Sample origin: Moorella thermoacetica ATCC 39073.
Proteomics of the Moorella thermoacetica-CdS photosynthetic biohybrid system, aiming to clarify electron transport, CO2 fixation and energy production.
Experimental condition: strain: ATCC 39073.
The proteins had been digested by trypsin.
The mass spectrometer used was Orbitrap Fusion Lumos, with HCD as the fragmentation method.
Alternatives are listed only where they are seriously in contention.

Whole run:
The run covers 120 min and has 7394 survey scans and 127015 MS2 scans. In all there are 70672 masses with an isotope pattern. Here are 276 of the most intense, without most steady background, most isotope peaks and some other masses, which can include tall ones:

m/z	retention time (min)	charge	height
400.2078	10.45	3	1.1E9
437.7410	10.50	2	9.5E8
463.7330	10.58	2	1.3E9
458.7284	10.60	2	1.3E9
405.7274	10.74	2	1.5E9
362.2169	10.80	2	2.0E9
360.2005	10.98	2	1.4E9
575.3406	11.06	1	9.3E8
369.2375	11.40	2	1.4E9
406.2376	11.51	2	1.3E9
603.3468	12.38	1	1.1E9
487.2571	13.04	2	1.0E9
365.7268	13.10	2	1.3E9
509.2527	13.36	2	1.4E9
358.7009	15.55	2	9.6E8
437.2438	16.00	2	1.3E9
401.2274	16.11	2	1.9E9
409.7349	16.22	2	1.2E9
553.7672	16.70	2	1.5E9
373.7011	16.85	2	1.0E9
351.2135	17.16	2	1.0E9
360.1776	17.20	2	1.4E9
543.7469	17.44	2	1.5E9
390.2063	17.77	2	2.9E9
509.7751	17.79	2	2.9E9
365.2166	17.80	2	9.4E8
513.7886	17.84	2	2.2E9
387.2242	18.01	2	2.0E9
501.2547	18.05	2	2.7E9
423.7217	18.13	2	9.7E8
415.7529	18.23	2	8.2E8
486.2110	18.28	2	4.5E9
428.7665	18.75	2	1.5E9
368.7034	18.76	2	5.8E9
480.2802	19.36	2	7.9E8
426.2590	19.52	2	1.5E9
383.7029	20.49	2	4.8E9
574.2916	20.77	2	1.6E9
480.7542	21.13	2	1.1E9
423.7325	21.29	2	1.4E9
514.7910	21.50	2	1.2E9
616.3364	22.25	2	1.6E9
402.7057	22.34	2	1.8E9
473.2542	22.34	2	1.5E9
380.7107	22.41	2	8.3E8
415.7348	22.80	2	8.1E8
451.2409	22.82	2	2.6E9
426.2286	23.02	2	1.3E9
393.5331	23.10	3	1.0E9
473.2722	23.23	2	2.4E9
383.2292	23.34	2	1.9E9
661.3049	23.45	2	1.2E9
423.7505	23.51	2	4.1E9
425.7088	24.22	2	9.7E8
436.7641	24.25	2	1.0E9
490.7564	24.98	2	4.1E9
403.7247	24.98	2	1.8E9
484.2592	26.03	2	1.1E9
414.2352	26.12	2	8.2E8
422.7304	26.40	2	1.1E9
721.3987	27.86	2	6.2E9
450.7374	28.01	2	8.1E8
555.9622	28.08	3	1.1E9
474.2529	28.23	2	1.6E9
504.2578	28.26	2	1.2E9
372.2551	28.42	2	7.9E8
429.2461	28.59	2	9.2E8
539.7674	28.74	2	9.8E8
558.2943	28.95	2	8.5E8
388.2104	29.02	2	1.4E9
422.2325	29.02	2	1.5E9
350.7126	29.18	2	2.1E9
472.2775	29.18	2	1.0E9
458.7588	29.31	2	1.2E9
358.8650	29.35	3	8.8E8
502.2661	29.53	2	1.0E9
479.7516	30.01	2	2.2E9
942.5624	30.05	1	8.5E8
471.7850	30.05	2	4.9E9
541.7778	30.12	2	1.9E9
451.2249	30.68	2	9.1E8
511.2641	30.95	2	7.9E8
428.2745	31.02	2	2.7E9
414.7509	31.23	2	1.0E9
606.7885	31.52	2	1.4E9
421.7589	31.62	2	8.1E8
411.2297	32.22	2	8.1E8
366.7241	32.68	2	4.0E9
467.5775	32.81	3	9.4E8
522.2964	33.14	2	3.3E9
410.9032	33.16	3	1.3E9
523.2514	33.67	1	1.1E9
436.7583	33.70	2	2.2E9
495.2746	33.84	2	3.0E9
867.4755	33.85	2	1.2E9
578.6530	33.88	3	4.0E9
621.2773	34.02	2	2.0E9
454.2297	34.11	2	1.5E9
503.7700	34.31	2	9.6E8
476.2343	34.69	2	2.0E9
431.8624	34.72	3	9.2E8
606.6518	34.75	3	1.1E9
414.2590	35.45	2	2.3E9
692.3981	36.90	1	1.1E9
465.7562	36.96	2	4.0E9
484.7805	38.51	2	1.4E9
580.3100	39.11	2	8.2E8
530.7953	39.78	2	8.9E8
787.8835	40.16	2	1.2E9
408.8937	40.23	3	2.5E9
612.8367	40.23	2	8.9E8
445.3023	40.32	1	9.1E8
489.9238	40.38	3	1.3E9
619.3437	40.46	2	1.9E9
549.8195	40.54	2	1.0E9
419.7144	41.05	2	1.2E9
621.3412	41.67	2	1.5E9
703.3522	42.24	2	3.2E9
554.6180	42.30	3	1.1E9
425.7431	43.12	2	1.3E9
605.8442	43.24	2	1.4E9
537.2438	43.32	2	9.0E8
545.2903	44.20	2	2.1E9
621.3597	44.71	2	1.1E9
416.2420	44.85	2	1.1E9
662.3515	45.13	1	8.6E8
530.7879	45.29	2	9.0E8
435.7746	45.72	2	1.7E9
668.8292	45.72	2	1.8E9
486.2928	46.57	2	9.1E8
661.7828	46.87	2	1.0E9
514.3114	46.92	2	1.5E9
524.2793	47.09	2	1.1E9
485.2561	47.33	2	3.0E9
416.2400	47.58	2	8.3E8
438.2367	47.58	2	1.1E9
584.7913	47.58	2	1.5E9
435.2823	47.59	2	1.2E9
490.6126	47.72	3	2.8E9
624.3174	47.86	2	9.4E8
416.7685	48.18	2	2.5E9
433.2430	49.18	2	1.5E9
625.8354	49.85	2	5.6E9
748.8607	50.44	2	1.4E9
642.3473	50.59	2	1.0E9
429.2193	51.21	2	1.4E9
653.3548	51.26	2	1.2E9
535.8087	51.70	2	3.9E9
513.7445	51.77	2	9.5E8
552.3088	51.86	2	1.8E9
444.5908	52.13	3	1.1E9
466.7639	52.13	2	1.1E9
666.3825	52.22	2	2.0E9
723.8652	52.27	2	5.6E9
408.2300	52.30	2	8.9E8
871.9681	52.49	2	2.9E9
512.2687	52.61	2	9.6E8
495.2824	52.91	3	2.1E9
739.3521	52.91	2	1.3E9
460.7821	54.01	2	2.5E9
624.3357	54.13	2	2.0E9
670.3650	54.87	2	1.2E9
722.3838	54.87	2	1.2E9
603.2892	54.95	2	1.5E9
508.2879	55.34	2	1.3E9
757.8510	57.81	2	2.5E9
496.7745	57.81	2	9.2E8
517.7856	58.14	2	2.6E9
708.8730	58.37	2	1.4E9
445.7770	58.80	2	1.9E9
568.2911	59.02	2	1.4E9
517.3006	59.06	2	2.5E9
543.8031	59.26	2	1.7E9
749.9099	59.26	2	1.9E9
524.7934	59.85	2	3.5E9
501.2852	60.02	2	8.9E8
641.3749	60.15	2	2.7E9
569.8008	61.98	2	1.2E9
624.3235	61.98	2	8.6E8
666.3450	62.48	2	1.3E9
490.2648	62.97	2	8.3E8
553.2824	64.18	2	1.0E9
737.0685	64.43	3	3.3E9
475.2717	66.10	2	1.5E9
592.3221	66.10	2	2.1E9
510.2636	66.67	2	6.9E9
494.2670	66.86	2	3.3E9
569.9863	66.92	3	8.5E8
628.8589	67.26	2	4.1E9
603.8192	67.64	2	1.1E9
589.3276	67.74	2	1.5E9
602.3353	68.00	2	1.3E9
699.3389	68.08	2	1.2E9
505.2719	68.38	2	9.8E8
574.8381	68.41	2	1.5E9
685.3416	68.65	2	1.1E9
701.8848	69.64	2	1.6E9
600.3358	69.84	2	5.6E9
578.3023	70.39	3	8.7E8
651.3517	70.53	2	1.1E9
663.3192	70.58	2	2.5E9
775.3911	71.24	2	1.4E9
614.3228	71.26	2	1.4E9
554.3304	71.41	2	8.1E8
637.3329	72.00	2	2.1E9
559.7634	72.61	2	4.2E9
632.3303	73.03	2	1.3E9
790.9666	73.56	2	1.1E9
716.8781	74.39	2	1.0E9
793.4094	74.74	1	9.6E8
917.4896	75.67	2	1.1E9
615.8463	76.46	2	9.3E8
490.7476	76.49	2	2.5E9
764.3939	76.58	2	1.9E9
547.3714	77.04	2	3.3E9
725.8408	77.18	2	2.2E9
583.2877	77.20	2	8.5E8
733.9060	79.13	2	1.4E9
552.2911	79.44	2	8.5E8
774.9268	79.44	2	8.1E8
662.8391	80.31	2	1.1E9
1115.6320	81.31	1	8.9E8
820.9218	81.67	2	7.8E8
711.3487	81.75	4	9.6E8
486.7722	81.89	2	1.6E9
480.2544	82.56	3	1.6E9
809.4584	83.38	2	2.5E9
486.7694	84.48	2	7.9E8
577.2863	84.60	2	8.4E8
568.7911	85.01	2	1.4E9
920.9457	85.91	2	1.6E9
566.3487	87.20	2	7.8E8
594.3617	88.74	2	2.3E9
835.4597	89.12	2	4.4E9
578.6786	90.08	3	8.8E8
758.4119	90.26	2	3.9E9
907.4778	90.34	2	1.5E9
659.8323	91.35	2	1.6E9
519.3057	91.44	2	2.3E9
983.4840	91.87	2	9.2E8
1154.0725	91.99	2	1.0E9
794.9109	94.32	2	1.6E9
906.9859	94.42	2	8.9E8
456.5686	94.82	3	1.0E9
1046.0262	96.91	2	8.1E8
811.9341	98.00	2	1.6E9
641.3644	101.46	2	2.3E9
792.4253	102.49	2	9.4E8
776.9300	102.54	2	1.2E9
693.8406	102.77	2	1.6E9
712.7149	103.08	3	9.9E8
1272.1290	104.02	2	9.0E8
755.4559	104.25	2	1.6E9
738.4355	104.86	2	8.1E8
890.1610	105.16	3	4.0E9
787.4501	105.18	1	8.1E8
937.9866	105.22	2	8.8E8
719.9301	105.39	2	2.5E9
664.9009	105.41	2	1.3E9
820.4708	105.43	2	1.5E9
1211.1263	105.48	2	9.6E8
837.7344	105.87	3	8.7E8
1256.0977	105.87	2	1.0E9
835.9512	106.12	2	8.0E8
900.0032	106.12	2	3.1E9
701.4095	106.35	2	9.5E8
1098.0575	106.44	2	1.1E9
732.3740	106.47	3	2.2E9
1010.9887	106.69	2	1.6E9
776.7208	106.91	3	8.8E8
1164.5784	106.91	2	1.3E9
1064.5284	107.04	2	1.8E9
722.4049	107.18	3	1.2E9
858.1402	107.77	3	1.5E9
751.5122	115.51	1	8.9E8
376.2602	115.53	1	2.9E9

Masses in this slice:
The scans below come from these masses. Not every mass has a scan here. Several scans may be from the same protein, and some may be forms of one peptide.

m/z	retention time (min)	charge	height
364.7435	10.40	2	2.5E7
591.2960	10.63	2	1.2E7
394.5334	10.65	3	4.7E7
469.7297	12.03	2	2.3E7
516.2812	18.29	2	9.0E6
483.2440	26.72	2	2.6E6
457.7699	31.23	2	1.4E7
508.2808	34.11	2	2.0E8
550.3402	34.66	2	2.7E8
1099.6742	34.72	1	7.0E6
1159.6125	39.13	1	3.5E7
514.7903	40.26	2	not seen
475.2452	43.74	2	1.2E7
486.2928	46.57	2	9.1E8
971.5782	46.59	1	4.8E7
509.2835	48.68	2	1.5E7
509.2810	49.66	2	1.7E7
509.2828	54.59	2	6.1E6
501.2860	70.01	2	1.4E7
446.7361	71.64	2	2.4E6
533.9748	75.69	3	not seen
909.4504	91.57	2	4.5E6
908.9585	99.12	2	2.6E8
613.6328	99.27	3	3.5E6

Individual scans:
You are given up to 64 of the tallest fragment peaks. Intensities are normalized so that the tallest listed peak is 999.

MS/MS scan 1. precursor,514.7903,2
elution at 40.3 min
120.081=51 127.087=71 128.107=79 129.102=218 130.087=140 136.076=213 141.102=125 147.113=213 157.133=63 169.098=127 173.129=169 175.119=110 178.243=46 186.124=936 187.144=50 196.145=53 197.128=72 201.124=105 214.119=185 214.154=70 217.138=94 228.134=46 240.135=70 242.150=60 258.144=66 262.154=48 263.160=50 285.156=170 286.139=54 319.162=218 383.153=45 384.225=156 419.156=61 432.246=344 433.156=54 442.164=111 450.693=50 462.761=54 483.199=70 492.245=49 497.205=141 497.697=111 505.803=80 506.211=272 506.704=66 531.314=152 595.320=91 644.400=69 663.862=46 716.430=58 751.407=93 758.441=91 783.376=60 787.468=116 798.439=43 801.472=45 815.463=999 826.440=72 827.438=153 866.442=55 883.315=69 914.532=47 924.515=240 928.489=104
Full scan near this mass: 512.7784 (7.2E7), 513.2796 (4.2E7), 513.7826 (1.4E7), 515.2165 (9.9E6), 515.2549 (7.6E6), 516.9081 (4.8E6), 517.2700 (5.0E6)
Best hit: NVGNLVIGDK (99%)
Protein: Bifunctional protein FolD (folD, Q2RIB4)
Ions assigned:
  147.113 y1
  319.162 y3
  432.246 y4
  531.314 y5
  644.400 y6
  758.441 y7
  815.463 y8
  914.532 y9
  214.119 b2
  129.102 y1-H2O
  130.087 y1-NH3
  798.439 y8-NH3
  186.124 a2
  228.134 internal NL
  285.156 internal GNL
  286.139 internal IGD
  384.225 internal VGNL

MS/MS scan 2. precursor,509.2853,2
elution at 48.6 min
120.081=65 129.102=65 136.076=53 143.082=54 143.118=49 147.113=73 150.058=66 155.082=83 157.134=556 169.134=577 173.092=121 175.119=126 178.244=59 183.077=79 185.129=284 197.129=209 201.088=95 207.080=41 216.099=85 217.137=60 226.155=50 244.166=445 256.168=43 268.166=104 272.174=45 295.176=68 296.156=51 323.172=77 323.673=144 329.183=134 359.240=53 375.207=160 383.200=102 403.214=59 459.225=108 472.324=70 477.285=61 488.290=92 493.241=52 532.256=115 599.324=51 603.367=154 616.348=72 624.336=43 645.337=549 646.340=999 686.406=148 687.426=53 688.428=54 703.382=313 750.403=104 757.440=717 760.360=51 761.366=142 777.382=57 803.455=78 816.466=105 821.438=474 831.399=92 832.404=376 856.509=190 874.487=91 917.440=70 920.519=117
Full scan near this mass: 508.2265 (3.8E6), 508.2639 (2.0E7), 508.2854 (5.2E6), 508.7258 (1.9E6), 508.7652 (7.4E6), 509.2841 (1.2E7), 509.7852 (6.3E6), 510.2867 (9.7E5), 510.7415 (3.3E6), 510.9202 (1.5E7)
Best hit: PVAM(+15.99)MLLAR (98%)
Protein: Bifunctional protein FolD (folD, Q2RIB4)
Ions assigned:
  175.119 y1
  359.240 y3
  472.324 y4
  603.367 y5
  750.403 y6
  821.438 y7
  197.129 b2
  268.166 b3
  686.406 y6-CH4SO
  757.440 y7-CH4SO
  856.509 y8-CH4SO
  169.134 a2
  477.285 prec-CH4SO^2

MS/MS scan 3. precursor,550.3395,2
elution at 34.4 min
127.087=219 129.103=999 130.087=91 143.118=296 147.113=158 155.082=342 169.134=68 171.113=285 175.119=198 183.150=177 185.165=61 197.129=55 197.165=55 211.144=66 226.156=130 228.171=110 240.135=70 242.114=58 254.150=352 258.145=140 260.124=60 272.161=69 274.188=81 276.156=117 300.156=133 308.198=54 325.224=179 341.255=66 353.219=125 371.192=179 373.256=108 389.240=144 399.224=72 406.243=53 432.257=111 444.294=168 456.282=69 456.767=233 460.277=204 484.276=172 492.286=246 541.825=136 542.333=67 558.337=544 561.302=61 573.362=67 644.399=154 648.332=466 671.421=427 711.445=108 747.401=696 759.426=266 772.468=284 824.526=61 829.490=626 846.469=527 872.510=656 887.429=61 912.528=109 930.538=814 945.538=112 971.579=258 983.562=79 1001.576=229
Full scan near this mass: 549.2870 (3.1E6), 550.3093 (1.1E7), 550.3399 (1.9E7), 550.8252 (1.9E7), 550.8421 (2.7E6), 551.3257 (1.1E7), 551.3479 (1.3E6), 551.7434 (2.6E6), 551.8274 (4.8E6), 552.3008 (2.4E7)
Best hit: KVIDAIALEK (99%)
Protein: Bifunctional protein FolD (folD, Q2RIB4)
Ions assigned:
  147.113 y1
  276.156 y2
  389.240 y3
  460.277 y4
  573.362 y5
  644.399 y6
  759.426 y7
  872.510 y8
  971.579 y9
  228.171 b2
  341.255 b3
  456.282 b4
  711.445 b7
  824.526 b8
  129.103 y1-H2O
  130.087 y1-NH3
  258.145 y2-H2O
  211.144 b2-NH3
  541.825 prec-NH3^2
  300.156 internal IDA
  371.192 internal DAIA
  399.224 internal VIDA
Probably mixed in: VATGTLNAVVR (2+, m/z 550.82): b2 171.113, y1 175.119, b3 272.161, y2 274.188, y3 373.256, y4 444.294, y5 558.337, y6 671.421, y7 772.468, y8 829.490, y9 930.538, y10 1001.576

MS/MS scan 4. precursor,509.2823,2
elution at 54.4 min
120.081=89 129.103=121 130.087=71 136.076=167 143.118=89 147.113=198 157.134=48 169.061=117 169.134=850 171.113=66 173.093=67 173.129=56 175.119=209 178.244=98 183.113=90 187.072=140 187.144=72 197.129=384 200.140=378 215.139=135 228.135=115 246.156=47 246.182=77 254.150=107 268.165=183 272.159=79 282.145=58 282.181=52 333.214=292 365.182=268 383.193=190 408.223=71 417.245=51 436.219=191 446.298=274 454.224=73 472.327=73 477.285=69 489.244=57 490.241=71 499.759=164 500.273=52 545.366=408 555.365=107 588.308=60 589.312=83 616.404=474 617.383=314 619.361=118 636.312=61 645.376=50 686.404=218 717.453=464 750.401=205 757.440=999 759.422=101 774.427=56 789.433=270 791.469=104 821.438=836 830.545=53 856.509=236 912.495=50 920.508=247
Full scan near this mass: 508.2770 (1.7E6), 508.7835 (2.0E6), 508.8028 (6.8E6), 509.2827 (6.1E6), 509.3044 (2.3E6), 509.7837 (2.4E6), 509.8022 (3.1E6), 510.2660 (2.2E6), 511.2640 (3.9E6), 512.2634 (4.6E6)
Same precursor as scan 2, but 6 min later. A modification may sit on another residue here, which would move the fragments between the two sites. Recurring here: scan 2's b2, b3, y1, y4, y6 and y7.
Best hit: PVAMM(+15.99)LLAR (95%)
Protein: Bifunctional protein FolD (folD, Q2RIB4)
Ions assigned:
  175.119 y1
  246.156 y2
  472.327 y4
  619.361 y5
  750.401 y6
  821.438 y7
  920.508 y8
  197.129 b2
  268.165 b3
  555.365 y5-CH4SO
  686.404 y6-CH4SO
  757.440 y7-CH4SO
  856.509 y8-CH4SO
  169.134 a2
  477.285 prec-CH4SO^2
  500.273 prec-H2O^2

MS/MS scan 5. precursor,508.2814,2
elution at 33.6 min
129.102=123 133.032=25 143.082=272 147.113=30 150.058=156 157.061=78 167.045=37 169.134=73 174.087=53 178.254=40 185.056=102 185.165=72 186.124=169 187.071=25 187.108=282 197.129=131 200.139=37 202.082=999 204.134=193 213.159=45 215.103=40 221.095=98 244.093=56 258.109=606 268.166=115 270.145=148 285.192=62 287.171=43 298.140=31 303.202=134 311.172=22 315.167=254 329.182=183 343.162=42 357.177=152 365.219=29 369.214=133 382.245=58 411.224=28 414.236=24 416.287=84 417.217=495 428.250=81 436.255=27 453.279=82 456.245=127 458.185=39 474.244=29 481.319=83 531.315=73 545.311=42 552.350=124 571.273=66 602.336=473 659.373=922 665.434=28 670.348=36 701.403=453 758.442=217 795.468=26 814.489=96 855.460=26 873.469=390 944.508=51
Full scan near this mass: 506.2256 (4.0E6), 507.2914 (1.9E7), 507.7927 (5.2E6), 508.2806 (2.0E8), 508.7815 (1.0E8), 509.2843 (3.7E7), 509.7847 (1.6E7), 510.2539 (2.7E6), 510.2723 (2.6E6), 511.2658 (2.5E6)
Best hit: SNIVGKPVAM (90%)
Protein: Bifunctional protein FolD (folD, Q2RIB4)
Ions assigned:
  150.058 y1
  221.095 y2
  417.217 y4
  545.311 y5
  602.336 y6
  701.403 y7
  814.489 y8
  202.082 b2
  315.167 b3
  414.236 b4
  795.468 b8
  185.056 b2-NH3
  298.140 b3-NH3
  174.087 a2
  287.171 a3
  268.166 internal PVA
  285.192 internal VGK
  382.245 internal VGKP

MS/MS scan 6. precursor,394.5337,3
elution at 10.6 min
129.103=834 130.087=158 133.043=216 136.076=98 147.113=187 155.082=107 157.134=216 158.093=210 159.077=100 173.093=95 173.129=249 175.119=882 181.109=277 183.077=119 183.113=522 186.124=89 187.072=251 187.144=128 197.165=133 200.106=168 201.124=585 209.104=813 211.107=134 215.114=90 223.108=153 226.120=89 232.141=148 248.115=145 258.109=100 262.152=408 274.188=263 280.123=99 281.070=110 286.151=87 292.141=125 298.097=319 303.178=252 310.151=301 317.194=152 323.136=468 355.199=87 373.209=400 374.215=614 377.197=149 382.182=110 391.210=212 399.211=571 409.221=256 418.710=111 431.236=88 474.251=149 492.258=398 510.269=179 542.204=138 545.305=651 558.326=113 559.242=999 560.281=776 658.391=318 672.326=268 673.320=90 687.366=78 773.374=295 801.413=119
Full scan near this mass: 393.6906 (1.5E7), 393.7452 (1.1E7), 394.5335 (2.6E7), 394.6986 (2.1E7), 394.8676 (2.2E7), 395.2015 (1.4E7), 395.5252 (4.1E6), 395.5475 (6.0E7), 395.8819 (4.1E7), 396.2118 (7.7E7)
Best hit: HATVTIC(+57.02)HSR (99%)
Protein: Bifunctional protein FolD (folD, Q2RIB4)
Ions assigned:
  175.119 y1
  262.152 y2
  399.211 y3
  200.106 y3^2
  559.242 y4
  280.123 y4^2
  672.326 y5
  773.374 y6
  209.104 b2
  310.151 b3
  409.221 b4
  510.269 b5
  158.093 y1-NH3
  382.182 y3-NH3
  292.141 b3-H2O
  391.210 b4-H2O
  492.258 b5-H2O
  303.178 b6-H2O^2
  181.109 a2
  155.082 internal AT-H2O
  173.093 internal AT
  173.129 internal TV-CO
  183.113 internal TV-H2O
  201.124 internal TV
  298.097 internal C(+57.02)H
  373.209 internal ATVT
  133.043 imm(C(cam))

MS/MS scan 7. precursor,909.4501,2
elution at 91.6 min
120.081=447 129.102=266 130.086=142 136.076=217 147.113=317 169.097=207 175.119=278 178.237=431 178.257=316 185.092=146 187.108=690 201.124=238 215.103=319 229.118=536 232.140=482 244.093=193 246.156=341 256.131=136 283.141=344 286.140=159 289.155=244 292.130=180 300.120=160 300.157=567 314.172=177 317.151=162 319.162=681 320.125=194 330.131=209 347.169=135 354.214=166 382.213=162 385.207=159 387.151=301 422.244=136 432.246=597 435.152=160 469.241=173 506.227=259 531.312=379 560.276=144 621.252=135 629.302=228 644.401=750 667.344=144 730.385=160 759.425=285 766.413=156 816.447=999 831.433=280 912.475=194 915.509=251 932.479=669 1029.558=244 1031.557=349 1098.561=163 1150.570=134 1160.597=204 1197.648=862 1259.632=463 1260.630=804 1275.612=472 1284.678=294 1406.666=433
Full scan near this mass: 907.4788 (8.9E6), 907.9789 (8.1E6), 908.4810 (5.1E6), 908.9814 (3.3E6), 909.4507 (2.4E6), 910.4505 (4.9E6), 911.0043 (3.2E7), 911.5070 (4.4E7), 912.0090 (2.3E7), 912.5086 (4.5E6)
Relative to scan 1, this peptide measures about 789.32 Da heavier. Recurring here: that scan's y1, y3, y4, y5 and y6.
Best hit: DVDGFSPANVGN(+0.98)LVIGDK (99%)
Protein: Bifunctional protein FolD (folD, Q2RIB4)
Ions assigned:
  147.113 y1
  319.162 y3
  432.246 y4
  531.312 y5
  644.401 y6
  759.425 y7
  816.447 y8
  915.509 y9
  1029.558 y10
  1197.648 y12
  1284.678 y13
  215.103 b2
  330.131 b3
  387.151 b4
  621.252 b6
  129.102 y1-H2O
  130.086 y1-NH3
  187.108 a2
  256.131 internal SPA
  283.141 internal PAN
  286.140 internal GN(+0.98)L
  292.130 internal GFS
  320.125 internal DGF
  385.207 internal VGN(+0.98)L
  120.081 imm(F)

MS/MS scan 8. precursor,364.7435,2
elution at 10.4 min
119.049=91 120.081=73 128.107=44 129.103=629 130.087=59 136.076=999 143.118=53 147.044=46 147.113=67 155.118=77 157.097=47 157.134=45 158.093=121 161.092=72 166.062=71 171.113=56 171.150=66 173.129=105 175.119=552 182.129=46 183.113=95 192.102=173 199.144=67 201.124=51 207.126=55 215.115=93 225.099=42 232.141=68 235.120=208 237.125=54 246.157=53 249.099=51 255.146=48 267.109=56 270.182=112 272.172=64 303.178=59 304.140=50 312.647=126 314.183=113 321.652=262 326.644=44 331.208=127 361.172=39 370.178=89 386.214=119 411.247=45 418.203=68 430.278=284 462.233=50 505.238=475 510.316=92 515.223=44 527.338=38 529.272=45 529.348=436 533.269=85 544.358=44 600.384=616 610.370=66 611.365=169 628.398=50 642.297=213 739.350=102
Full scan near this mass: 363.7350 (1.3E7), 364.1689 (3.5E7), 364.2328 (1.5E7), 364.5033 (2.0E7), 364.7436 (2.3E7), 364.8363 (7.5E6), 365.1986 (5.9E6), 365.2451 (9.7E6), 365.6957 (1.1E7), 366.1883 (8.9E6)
Best hit: KAVVVGR (99%)
Protein: Bifunctional protein FolD (folD, Q2RIB4)
Ions assigned:
  175.119 y1
  232.141 y2
  331.208 y3
  430.278 y4
  529.348 y5
  600.384 y6
  158.093 y1-NH3
  215.115 y2-NH3
  314.183 y3-NH3
  182.129 b2-H2O
  183.113 b2-NH3
  270.182 internal AVV

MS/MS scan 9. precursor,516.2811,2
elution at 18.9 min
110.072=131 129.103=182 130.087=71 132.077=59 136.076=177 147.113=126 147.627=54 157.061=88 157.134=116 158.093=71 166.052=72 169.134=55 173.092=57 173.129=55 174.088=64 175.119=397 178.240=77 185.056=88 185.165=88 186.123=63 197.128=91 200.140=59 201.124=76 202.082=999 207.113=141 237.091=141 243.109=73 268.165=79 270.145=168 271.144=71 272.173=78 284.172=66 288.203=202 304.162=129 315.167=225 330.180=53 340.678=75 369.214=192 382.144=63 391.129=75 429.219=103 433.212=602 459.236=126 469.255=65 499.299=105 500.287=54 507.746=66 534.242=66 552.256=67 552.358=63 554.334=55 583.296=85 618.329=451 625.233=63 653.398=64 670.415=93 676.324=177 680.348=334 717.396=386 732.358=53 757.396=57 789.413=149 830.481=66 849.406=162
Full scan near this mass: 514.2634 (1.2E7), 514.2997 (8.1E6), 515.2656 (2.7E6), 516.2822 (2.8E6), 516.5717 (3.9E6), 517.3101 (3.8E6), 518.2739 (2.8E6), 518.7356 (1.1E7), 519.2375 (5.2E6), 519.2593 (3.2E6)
Against scan 5, the neutral mass is about 16.00 Da heavier. Recurring here: scan 5's b2 and b3. Shifted by that mass: that scan's y1 to 166.052, y2 to 237.091, y4 to 433.212, y6 to 618.329, y7 to 717.396.
Best hit: SNIVGKPVAM(+15.99) (99%)
Protein: Bifunctional protein FolD (folD, Q2RIB4)
Ions assigned:
  166.052 y1
  237.091 y2
  433.212 y4
  618.329 y6
  717.396 y7
  830.481 y8
  202.082 b2
  315.167 b3
  173.092 y2-CH4SO
  369.214 y4-CH4SO
  554.334 y6-CH4SO
  653.398 y7-CH4SO
  185.056 b2-NH3
  174.088 a2
  268.165 internal PVA

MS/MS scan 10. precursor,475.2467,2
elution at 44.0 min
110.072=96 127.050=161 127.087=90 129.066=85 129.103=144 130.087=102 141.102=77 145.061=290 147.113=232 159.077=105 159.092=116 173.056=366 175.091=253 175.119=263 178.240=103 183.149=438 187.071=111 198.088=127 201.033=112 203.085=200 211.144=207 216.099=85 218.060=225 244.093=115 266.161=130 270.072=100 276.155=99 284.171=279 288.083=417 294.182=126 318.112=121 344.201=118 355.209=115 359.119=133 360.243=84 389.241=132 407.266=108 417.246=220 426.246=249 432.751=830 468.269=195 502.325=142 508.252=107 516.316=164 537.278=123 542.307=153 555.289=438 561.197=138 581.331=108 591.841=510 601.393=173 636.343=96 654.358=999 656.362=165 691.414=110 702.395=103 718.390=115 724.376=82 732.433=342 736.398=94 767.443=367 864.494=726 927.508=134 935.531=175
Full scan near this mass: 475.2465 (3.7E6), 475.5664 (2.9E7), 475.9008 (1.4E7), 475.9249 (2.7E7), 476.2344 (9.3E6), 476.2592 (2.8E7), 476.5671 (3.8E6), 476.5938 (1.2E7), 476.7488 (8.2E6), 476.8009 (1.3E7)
Best hit: GC(+57.02)MVLLEK (90%)
Protein: Bifunctional protein FolD (folD, Q2RIB4)
Ions assigned:
  147.113 y1
  276.155 y2
  389.241 y3
  502.325 y4
  601.393 y5
  732.433 y6
  218.060 b2
  129.103 y1-H2O
  130.087 y1-NH3

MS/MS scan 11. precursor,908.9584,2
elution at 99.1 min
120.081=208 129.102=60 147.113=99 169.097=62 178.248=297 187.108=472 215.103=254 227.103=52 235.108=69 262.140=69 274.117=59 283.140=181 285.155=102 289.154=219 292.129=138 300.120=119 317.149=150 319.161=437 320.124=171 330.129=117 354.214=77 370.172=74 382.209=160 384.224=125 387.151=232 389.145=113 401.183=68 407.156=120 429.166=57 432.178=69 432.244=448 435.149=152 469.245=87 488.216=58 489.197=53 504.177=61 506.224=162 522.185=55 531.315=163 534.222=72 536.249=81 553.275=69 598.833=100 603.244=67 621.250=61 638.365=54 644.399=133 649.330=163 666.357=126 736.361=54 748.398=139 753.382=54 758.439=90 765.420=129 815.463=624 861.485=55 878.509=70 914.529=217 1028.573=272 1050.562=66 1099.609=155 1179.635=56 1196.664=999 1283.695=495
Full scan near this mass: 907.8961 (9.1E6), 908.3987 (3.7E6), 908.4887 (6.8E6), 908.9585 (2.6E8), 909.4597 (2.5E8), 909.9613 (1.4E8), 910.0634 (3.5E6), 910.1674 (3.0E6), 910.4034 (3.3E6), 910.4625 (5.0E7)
Relative to scan 7, the neutral mass is about 0.98 Da lighter. Recurring here: scan 7's b3, b4, b6, y1, y3, y4, y5 and y6. Shifted by that mass: scan 7's y7 to 758.439, y8 to 815.463, y9 to 914.529, y10 to 1028.573, y12 to 1196.664.
Best hit: DVDGFSPANVGNLVIGDK (99%)
Protein: Bifunctional protein FolD (folD, Q2RIB4)
Ions assigned:
  147.113 y1
  262.140 y2
  319.161 y3
  432.244 y4
  531.315 y5
  644.399 y6
  758.439 y7
  815.463 y8
  914.529 y9
  1028.573 y10
  1099.609 y11
  1196.664 y12
  598.833 y12^2
  1283.695 y13
  215.103 b2
  330.129 b3
  387.151 b4
  534.222 b5
  621.250 b6
  129.102 y1-H2O
  1179.635 y12-NH3
  603.244 b6-H2O
  187.108 a2
  506.224 a5
  169.097 internal PA
  235.108 internal FS
  274.117 internal GFS-H2O
  283.140 internal PAN
  285.155 internal ANV
  292.129 internal GFS
  320.124 internal DGF
  370.172 internal SPAN
  382.209 internal PANV
  384.224 internal VGNL
  407.156 internal DGFS
  553.275 internal PANVGN
  120.081 imm(F)

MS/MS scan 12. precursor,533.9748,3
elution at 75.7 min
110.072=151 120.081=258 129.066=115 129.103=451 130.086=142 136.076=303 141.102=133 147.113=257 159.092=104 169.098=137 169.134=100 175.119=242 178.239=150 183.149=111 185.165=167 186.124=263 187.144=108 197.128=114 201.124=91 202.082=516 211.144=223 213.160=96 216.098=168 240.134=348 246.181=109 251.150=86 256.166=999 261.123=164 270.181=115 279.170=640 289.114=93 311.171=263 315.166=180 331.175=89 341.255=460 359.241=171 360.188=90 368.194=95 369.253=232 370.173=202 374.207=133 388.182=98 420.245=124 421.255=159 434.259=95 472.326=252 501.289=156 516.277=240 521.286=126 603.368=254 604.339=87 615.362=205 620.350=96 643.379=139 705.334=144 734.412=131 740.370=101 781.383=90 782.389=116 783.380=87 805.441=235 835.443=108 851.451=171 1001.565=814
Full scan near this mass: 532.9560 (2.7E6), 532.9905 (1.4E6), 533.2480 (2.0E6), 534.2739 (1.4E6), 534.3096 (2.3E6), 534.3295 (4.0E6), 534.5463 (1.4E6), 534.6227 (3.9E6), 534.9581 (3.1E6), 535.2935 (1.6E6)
Against scan 5, the neutral mass is about 584.35 Da heavier. The peaks in common include that scan's b2 and b3. Moved by the same mass: scan 5's y1 to 734.412 (y6 here), y2 to 805.441 (y7 here), y4 to 1001.565 (y9 here).
Best hit: SNIVGKPVAMMLLAR (99%)
Protein: Bifunctional protein FolD (folD, Q2RIB4)
Ions assigned:
  175.119 y1
  359.241 y3
  472.326 y4
  603.368 y5
  734.412 y6
  805.441 y7
  1001.565 y9
  501.289 y9^2
  643.379 y12^2
  202.082 b2
  315.166 b3
  270.181 internal IVG
Probably mixed in: HGGIVGVFGYGGGVIGR (3+, m/z 534.62): b6 521.286, y7 615.362, b7 620.350, y9 835.443

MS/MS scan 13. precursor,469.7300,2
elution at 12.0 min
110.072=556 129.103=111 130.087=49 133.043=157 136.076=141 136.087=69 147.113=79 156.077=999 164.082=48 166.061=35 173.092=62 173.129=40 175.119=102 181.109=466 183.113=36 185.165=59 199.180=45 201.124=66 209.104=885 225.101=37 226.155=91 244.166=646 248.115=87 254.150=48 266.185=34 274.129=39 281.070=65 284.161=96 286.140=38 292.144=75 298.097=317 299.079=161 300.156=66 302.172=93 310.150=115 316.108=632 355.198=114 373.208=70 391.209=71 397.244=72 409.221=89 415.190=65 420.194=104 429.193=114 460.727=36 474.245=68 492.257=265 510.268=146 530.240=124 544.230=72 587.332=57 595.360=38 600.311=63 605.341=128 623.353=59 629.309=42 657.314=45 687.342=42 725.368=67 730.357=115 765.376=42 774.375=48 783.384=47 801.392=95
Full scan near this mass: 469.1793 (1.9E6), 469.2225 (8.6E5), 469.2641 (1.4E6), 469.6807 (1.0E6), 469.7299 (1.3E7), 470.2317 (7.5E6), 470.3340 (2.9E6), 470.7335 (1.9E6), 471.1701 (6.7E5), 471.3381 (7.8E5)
Relative to scan 6, this peptide measures about 243.13 Da lighter. Shared peaks include that scan's b2, b3, b4 and b5. Shifted by that mass: scan 6's y3 to 156.077 (y1 here), y4 to 316.108 (y2 here), y5 to 429.193 (y3 here), y6 to 530.240 (y4 here).
Best hit: HATVTIC(+57.02)H (99%)
Protein: Bifunctional protein FolD (folD, Q2RIB4)
Ions assigned:
  156.077 y1
  316.108 y2
  429.193 y3
  530.240 y4
  629.309 y5
  730.357 y6
  801.392 y7
  209.104 b2
  310.150 b3
  409.221 b4
  510.268 b5
  623.353 b6
  783.384 b7
  298.097 y2-H2O
  292.144 b3-H2O
  391.209 b4-H2O
  492.257 b5-H2O
  605.341 b6-H2O
  765.376 b7-H2O
  181.109 a2
  595.360 a6
  460.727 prec-H2O^2
  173.092 internal AT
  173.129 internal TV-CO
  183.113 internal TV-H2O
  201.124 internal TV
  284.161 internal TVT-H2O
  302.172 internal TVT
  373.208 internal ATVT
  110.072 imm(H)
  133.043 imm(C(cam))

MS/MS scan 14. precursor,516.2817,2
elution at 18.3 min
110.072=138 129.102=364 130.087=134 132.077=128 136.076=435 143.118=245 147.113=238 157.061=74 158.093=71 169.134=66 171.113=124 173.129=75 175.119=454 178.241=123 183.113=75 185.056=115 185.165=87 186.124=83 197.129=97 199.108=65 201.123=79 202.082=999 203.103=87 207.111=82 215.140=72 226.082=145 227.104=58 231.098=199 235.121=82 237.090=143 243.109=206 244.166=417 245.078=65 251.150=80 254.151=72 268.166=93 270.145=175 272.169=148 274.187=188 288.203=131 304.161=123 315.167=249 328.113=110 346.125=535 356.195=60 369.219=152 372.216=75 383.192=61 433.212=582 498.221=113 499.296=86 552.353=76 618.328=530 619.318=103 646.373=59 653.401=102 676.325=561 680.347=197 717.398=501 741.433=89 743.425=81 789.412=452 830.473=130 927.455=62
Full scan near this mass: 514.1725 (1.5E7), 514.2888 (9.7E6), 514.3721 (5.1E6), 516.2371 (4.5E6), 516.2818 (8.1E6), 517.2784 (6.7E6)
Same precursor as scan 9. Shared peaks include that scan's b2, b3, y2, y4, y6, y7 and y8.
Best hit: SNIVGKPVAM(+15.99) (99%)
Protein: Bifunctional protein FolD (folD, Q2RIB4)
Ions assigned:
  237.090 y2
  433.212 y4
  618.328 y6
  717.398 y7
  830.473 y8
  202.082 b2
  315.167 b3
  653.401 y7-CH4SO
  185.056 b2-NH3
  268.166 internal PVA

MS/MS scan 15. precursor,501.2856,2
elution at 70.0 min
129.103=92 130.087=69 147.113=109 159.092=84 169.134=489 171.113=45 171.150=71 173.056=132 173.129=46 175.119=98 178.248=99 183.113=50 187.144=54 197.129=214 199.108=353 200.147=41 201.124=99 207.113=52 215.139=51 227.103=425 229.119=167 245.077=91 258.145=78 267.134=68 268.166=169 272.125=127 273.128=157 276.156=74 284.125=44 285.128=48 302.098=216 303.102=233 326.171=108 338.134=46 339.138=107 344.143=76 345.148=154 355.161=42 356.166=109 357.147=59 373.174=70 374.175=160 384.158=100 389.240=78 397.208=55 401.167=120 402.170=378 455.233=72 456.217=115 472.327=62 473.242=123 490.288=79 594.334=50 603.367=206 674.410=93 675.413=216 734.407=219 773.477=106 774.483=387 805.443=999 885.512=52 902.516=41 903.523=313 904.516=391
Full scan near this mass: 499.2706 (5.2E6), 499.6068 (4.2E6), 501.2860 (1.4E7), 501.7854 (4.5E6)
Compared with scan 4, this peptide measures about 15.99 Da lighter. Shared peaks include scan 4's b2, b3, y1 and y4. Moved by the same mass: that scan's y5 to 603.367, y6 to 734.407, y7 to 805.443, y8 to 904.516.
Best hit: PVAMMLLAR (99%)
Protein: Bifunctional protein FolD (folD, Q2RIB4)
Ions assigned:
  175.119 y1
  472.327 y4
  603.367 y5
  734.407 y6
  805.443 y7
  904.516 y8
  197.129 b2
  268.166 b3
  169.134 a2

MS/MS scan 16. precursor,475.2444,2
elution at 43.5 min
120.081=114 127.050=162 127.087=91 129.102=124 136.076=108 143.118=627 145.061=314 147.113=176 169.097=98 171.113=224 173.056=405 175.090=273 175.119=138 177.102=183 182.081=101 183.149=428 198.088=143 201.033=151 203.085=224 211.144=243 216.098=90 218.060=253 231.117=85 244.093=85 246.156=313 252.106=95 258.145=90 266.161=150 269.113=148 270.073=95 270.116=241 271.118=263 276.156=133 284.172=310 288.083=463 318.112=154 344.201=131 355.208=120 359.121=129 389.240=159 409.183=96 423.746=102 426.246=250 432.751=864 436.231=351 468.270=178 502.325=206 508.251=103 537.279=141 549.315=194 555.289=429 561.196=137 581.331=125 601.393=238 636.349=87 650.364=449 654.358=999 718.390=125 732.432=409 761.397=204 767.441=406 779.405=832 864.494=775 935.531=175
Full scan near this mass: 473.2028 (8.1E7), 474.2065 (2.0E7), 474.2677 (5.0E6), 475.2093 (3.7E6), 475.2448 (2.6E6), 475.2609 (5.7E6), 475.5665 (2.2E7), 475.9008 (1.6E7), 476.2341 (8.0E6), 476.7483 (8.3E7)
Same precursor as scan 10. Recurring here: that scan's b2, y1, y2, y3, y4, y5 and y6.
Best hit: GC(+57.02)MVLLEK (90%)
Protein: Bifunctional protein FolD (folD, Q2RIB4)
Ions assigned:
  147.113 y1
  276.156 y2
  389.240 y3
  502.325 y4
  601.393 y5
  732.432 y6
  218.060 b2
  129.102 y1-H2O
  258.145 y2-H2O

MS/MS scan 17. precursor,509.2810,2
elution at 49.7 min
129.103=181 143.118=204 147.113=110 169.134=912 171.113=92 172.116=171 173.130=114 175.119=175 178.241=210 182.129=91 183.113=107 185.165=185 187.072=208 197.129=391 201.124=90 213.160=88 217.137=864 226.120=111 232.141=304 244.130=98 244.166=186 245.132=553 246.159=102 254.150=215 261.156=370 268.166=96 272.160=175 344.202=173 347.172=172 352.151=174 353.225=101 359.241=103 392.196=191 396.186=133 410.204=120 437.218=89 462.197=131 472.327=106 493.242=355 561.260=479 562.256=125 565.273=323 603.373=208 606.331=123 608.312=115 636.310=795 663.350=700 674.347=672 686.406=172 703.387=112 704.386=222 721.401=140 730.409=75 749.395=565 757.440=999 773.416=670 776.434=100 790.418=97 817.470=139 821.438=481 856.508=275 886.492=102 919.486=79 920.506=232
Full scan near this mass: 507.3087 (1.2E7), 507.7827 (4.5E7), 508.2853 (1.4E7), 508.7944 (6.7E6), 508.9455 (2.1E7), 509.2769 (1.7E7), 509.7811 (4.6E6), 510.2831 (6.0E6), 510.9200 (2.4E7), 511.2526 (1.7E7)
The same precursor as scan 4, but 5 min earlier. A modification may sit on another residue here, which would move the fragments between the two sites. Recurring here: scan 4's b2, b3, y1, y2, y4, y7 and y8.
Best hit: PVAM(+15.99)MLLAR (90%) or PVAMM(+15.99)LLAR (10%)
Same sequence; the site is what is uncertain.
Protein: Bifunctional protein FolD (folD, Q2RIB4)
Ions assigned for the first candidate:
  175.119 y1
  246.159 y2
  359.241 y3
  472.327 y4
  603.373 y5
  821.438 y7
  920.506 y8
  197.129 b2
  268.166 b3
  686.406 y6-CH4SO
  757.440 y7-CH4SO
  856.508 y8-CH4SO
  169.134 a2

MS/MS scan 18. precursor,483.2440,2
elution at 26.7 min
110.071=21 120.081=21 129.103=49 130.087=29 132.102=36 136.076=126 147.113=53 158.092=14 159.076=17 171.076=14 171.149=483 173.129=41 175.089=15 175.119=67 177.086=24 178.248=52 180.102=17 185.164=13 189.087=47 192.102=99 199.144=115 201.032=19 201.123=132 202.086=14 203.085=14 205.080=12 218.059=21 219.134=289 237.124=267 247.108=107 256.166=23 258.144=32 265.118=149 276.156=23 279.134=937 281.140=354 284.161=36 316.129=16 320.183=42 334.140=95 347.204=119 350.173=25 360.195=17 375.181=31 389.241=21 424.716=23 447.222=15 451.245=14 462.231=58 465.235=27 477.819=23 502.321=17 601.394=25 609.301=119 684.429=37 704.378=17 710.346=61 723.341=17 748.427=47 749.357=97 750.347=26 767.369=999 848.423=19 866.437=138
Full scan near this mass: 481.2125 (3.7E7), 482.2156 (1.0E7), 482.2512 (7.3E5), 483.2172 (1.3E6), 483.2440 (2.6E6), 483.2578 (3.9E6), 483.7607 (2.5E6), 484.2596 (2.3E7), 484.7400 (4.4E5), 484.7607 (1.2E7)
Compared with scan 10, this peptide measures about 15.99 Da heavier. Shared peaks include scan 10's b2, y1, y2, y3, y4 and y5. Moved by the same mass: scan 10's y6 to 748.427.
Best hit: GC(+57.02)M(+15.99)VLLEK (90%)
Protein: Bifunctional protein FolD (folD, Q2RIB4)
Ions assigned:
  147.113 y1
  276.156 y2
  389.241 y3
  502.321 y4
  601.394 y5
  748.427 y6
  218.059 b2
  129.103 y1-H2O
  130.087 y1-NH3
  258.144 y2-H2O
  684.429 y6-CH4SO
  451.245 prec-CH4SO^2

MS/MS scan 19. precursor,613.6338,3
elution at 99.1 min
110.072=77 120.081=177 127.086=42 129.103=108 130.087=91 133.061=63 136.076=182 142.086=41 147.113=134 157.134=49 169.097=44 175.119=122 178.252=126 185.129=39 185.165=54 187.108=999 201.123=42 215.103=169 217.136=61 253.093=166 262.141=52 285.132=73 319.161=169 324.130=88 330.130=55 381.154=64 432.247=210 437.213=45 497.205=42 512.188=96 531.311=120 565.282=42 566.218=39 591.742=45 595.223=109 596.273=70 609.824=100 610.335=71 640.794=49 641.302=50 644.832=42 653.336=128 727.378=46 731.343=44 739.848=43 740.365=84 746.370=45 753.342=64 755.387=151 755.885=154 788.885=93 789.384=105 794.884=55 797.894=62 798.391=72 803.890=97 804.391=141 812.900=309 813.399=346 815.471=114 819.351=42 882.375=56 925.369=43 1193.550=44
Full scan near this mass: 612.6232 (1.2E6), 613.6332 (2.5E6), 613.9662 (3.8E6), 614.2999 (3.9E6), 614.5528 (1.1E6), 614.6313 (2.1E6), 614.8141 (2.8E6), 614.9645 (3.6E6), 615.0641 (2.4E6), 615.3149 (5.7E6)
Best hit: no confident match

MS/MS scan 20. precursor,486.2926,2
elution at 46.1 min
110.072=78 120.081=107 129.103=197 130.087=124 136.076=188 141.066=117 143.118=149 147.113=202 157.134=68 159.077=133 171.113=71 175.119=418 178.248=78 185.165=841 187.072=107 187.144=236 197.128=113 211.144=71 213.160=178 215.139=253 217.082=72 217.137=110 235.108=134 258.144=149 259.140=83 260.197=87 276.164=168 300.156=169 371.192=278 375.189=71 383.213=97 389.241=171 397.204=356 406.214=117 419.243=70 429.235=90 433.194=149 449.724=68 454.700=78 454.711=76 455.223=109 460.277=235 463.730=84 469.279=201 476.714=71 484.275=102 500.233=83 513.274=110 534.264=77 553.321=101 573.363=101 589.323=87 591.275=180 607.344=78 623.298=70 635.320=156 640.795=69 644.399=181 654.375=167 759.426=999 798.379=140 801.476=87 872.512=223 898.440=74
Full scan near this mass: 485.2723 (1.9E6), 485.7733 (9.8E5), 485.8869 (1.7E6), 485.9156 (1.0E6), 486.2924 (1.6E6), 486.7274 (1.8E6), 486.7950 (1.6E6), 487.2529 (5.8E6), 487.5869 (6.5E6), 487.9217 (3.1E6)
Compared with scan 3, the neutral mass is about 128.09 Da lighter. Recurring here: that scan's y1, y3, y4, y5, y6, y7 and y8. Moved by the same mass: that scan's b3 to 213.160 (b2 here).
Best hit: VIDAIALEK (99%)
Protein: Bifunctional protein FolD (folD, Q2RIB4)
Ions assigned:
  147.113 y1
  389.241 y3
  460.277 y4
  573.363 y5
  644.399 y6
  759.426 y7
  872.512 y8
  213.160 b2
  129.103 y1-H2O
  130.087 y1-NH3
  258.144 y2-H2O
  185.165 a2
  300.156 internal IDA
  371.192 internal DAIA

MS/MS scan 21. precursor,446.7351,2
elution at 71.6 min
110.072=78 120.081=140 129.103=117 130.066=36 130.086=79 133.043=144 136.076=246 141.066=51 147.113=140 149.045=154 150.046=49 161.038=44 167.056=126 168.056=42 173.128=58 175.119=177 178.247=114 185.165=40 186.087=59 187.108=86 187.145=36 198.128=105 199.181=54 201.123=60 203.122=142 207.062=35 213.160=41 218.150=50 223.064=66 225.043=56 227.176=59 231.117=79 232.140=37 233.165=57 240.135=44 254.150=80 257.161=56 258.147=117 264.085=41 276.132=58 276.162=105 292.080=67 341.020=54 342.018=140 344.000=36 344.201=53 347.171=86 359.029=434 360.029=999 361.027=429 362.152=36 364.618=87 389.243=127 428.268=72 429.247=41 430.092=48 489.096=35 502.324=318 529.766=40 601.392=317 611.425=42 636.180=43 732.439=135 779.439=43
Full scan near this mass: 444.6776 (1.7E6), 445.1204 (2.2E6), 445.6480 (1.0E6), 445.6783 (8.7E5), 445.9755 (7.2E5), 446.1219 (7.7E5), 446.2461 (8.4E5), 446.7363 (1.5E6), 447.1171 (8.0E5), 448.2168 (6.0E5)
Compared with scan 16, this peptide measures about 57.02 Da lighter. Recurring here: that scan's y1, y3, y4, y5 and y6.
Best hit: C(+57.02)MVLLEK (99%)
Protein: Bifunctional protein FolD (folD, Q2RIB4)
Ions assigned:
  147.113 y1
  389.243 y3
  502.324 y4
  601.392 y5
  732.439 y6
  292.080 b2
  129.103 y1-H2O
  130.086 y1-NH3
  258.147 y2-H2O
  133.043 a1
  264.085 a2
  344.201 internal MVL

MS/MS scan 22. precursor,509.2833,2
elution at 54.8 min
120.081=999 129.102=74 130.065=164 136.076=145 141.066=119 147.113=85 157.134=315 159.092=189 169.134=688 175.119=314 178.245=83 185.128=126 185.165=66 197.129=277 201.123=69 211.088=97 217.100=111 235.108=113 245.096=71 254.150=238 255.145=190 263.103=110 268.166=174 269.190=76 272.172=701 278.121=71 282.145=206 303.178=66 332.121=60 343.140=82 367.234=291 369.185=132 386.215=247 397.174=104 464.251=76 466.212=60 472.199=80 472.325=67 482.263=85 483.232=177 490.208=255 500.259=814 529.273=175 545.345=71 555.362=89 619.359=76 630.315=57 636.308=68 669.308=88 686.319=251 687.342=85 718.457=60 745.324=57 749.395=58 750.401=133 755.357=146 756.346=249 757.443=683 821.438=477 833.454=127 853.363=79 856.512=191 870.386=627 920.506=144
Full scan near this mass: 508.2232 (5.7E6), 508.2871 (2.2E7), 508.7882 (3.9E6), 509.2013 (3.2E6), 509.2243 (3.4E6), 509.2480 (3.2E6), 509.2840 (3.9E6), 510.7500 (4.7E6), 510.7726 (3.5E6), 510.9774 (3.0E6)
The same precursor as scan 4 and at about the same time. Recurring here: that scan's b2, b3, y1, y4, y5, y6, y7 and y8.
Best hit: PVAMM(+15.99)LLAR (95%)
Protein: Bifunctional protein FolD (folD, Q2RIB4)
Ions assigned:
  175.119 y1
  472.325 y4
  619.359 y5
  750.401 y6
  821.438 y7
  920.506 y8
  197.129 b2
  268.166 b3
  555.362 y5-CH4SO
  757.443 y7-CH4SO
  856.512 y8-CH4SO
  169.134 a2

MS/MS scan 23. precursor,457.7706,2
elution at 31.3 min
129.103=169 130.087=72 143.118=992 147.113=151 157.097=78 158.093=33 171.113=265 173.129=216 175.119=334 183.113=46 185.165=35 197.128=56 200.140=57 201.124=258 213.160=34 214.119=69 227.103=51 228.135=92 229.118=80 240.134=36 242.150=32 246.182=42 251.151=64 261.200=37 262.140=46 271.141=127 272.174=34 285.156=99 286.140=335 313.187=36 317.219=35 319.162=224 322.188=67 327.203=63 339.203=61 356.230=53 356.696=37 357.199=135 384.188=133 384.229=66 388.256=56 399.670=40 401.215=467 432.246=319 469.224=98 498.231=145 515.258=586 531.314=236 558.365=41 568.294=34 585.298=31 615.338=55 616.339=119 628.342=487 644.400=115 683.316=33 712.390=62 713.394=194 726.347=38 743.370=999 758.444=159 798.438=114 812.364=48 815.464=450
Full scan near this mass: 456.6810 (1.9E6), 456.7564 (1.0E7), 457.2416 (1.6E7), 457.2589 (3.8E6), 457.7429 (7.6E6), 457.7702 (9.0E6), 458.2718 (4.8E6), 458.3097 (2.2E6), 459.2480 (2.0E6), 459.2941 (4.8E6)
Against scan 1, this peptide measures about 114.04 Da lighter. The peaks in common include scan 1's y1, y3, y4, y5, y6, y7 and y8.
Best hit: VGNLVIGDK (99%)
Protein: Bifunctional protein FolD (folD, Q2RIB4)
Ions assigned:
  147.113 y1
  262.140 y2
  319.162 y3
  432.246 y4
  531.314 y5
  644.400 y6
  758.444 y7
  815.464 y8
  157.097 b2
  271.141 b3
  384.229 b4
  130.087 y1-NH3
  798.438 y8-NH3
  129.103 a2
  356.230 a4
  285.156 internal GNL
  286.140 internal IGD
  327.203 internal NLV

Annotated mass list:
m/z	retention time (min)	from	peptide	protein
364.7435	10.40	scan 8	KAVVVGR	folD
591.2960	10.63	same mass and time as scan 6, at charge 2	HATVTIC(+57.02)HSR	folD
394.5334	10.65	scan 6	HATVTIC(+57.02)HSR	folD
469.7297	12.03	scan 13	HATVTIC(+57.02)H	folD
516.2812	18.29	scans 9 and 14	SNIVGKPVAM(+15.99)	folD
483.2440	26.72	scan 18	GC(+57.02)M(+15.99)VLLEK	folD
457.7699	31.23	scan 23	VGNLVIGDK	folD
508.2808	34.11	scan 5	SNIVGKPVAM	folD
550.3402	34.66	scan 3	KVIDAIALEK	folD
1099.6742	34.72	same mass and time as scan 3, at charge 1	KVIDAIALEK	folD
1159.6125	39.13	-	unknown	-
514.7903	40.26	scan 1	NVGNLVIGDK	folD
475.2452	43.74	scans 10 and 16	GC(+57.02)MVLLEK	folD
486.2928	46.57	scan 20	VIDAIALEK	folD
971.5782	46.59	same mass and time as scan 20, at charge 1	VIDAIALEK	folD
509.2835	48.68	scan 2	PVAM(+15.99)MLLAR	folD
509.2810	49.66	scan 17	PVAM(+15.99)MLLAR (site uncertain)	folD
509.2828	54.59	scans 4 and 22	PVAMM(+15.99)LLAR	folD
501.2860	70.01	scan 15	PVAMMLLAR	folD
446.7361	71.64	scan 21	C(+57.02)MVLLEK	folD
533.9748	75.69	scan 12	SNIVGKPVAMMLLAR	folD
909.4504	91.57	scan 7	DVDGFSPANVGN(+0.98)LVIGDK	folD
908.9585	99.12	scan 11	DVDGFSPANVGNLVIGDK	folD
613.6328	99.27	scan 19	unknown	-

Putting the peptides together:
- Scans 1, 2, 3, 4, 5, 6, 7, 8, 9, 10, 11, 12, 13, 14, 15, 16, 17, 18, 20, 21, 22 and 23: 13 peptides of Bifunctional protein FolD (folD, Q2RIB4). These scans cover residues 108-135, 144-151 and 160-191 of its 280 residues.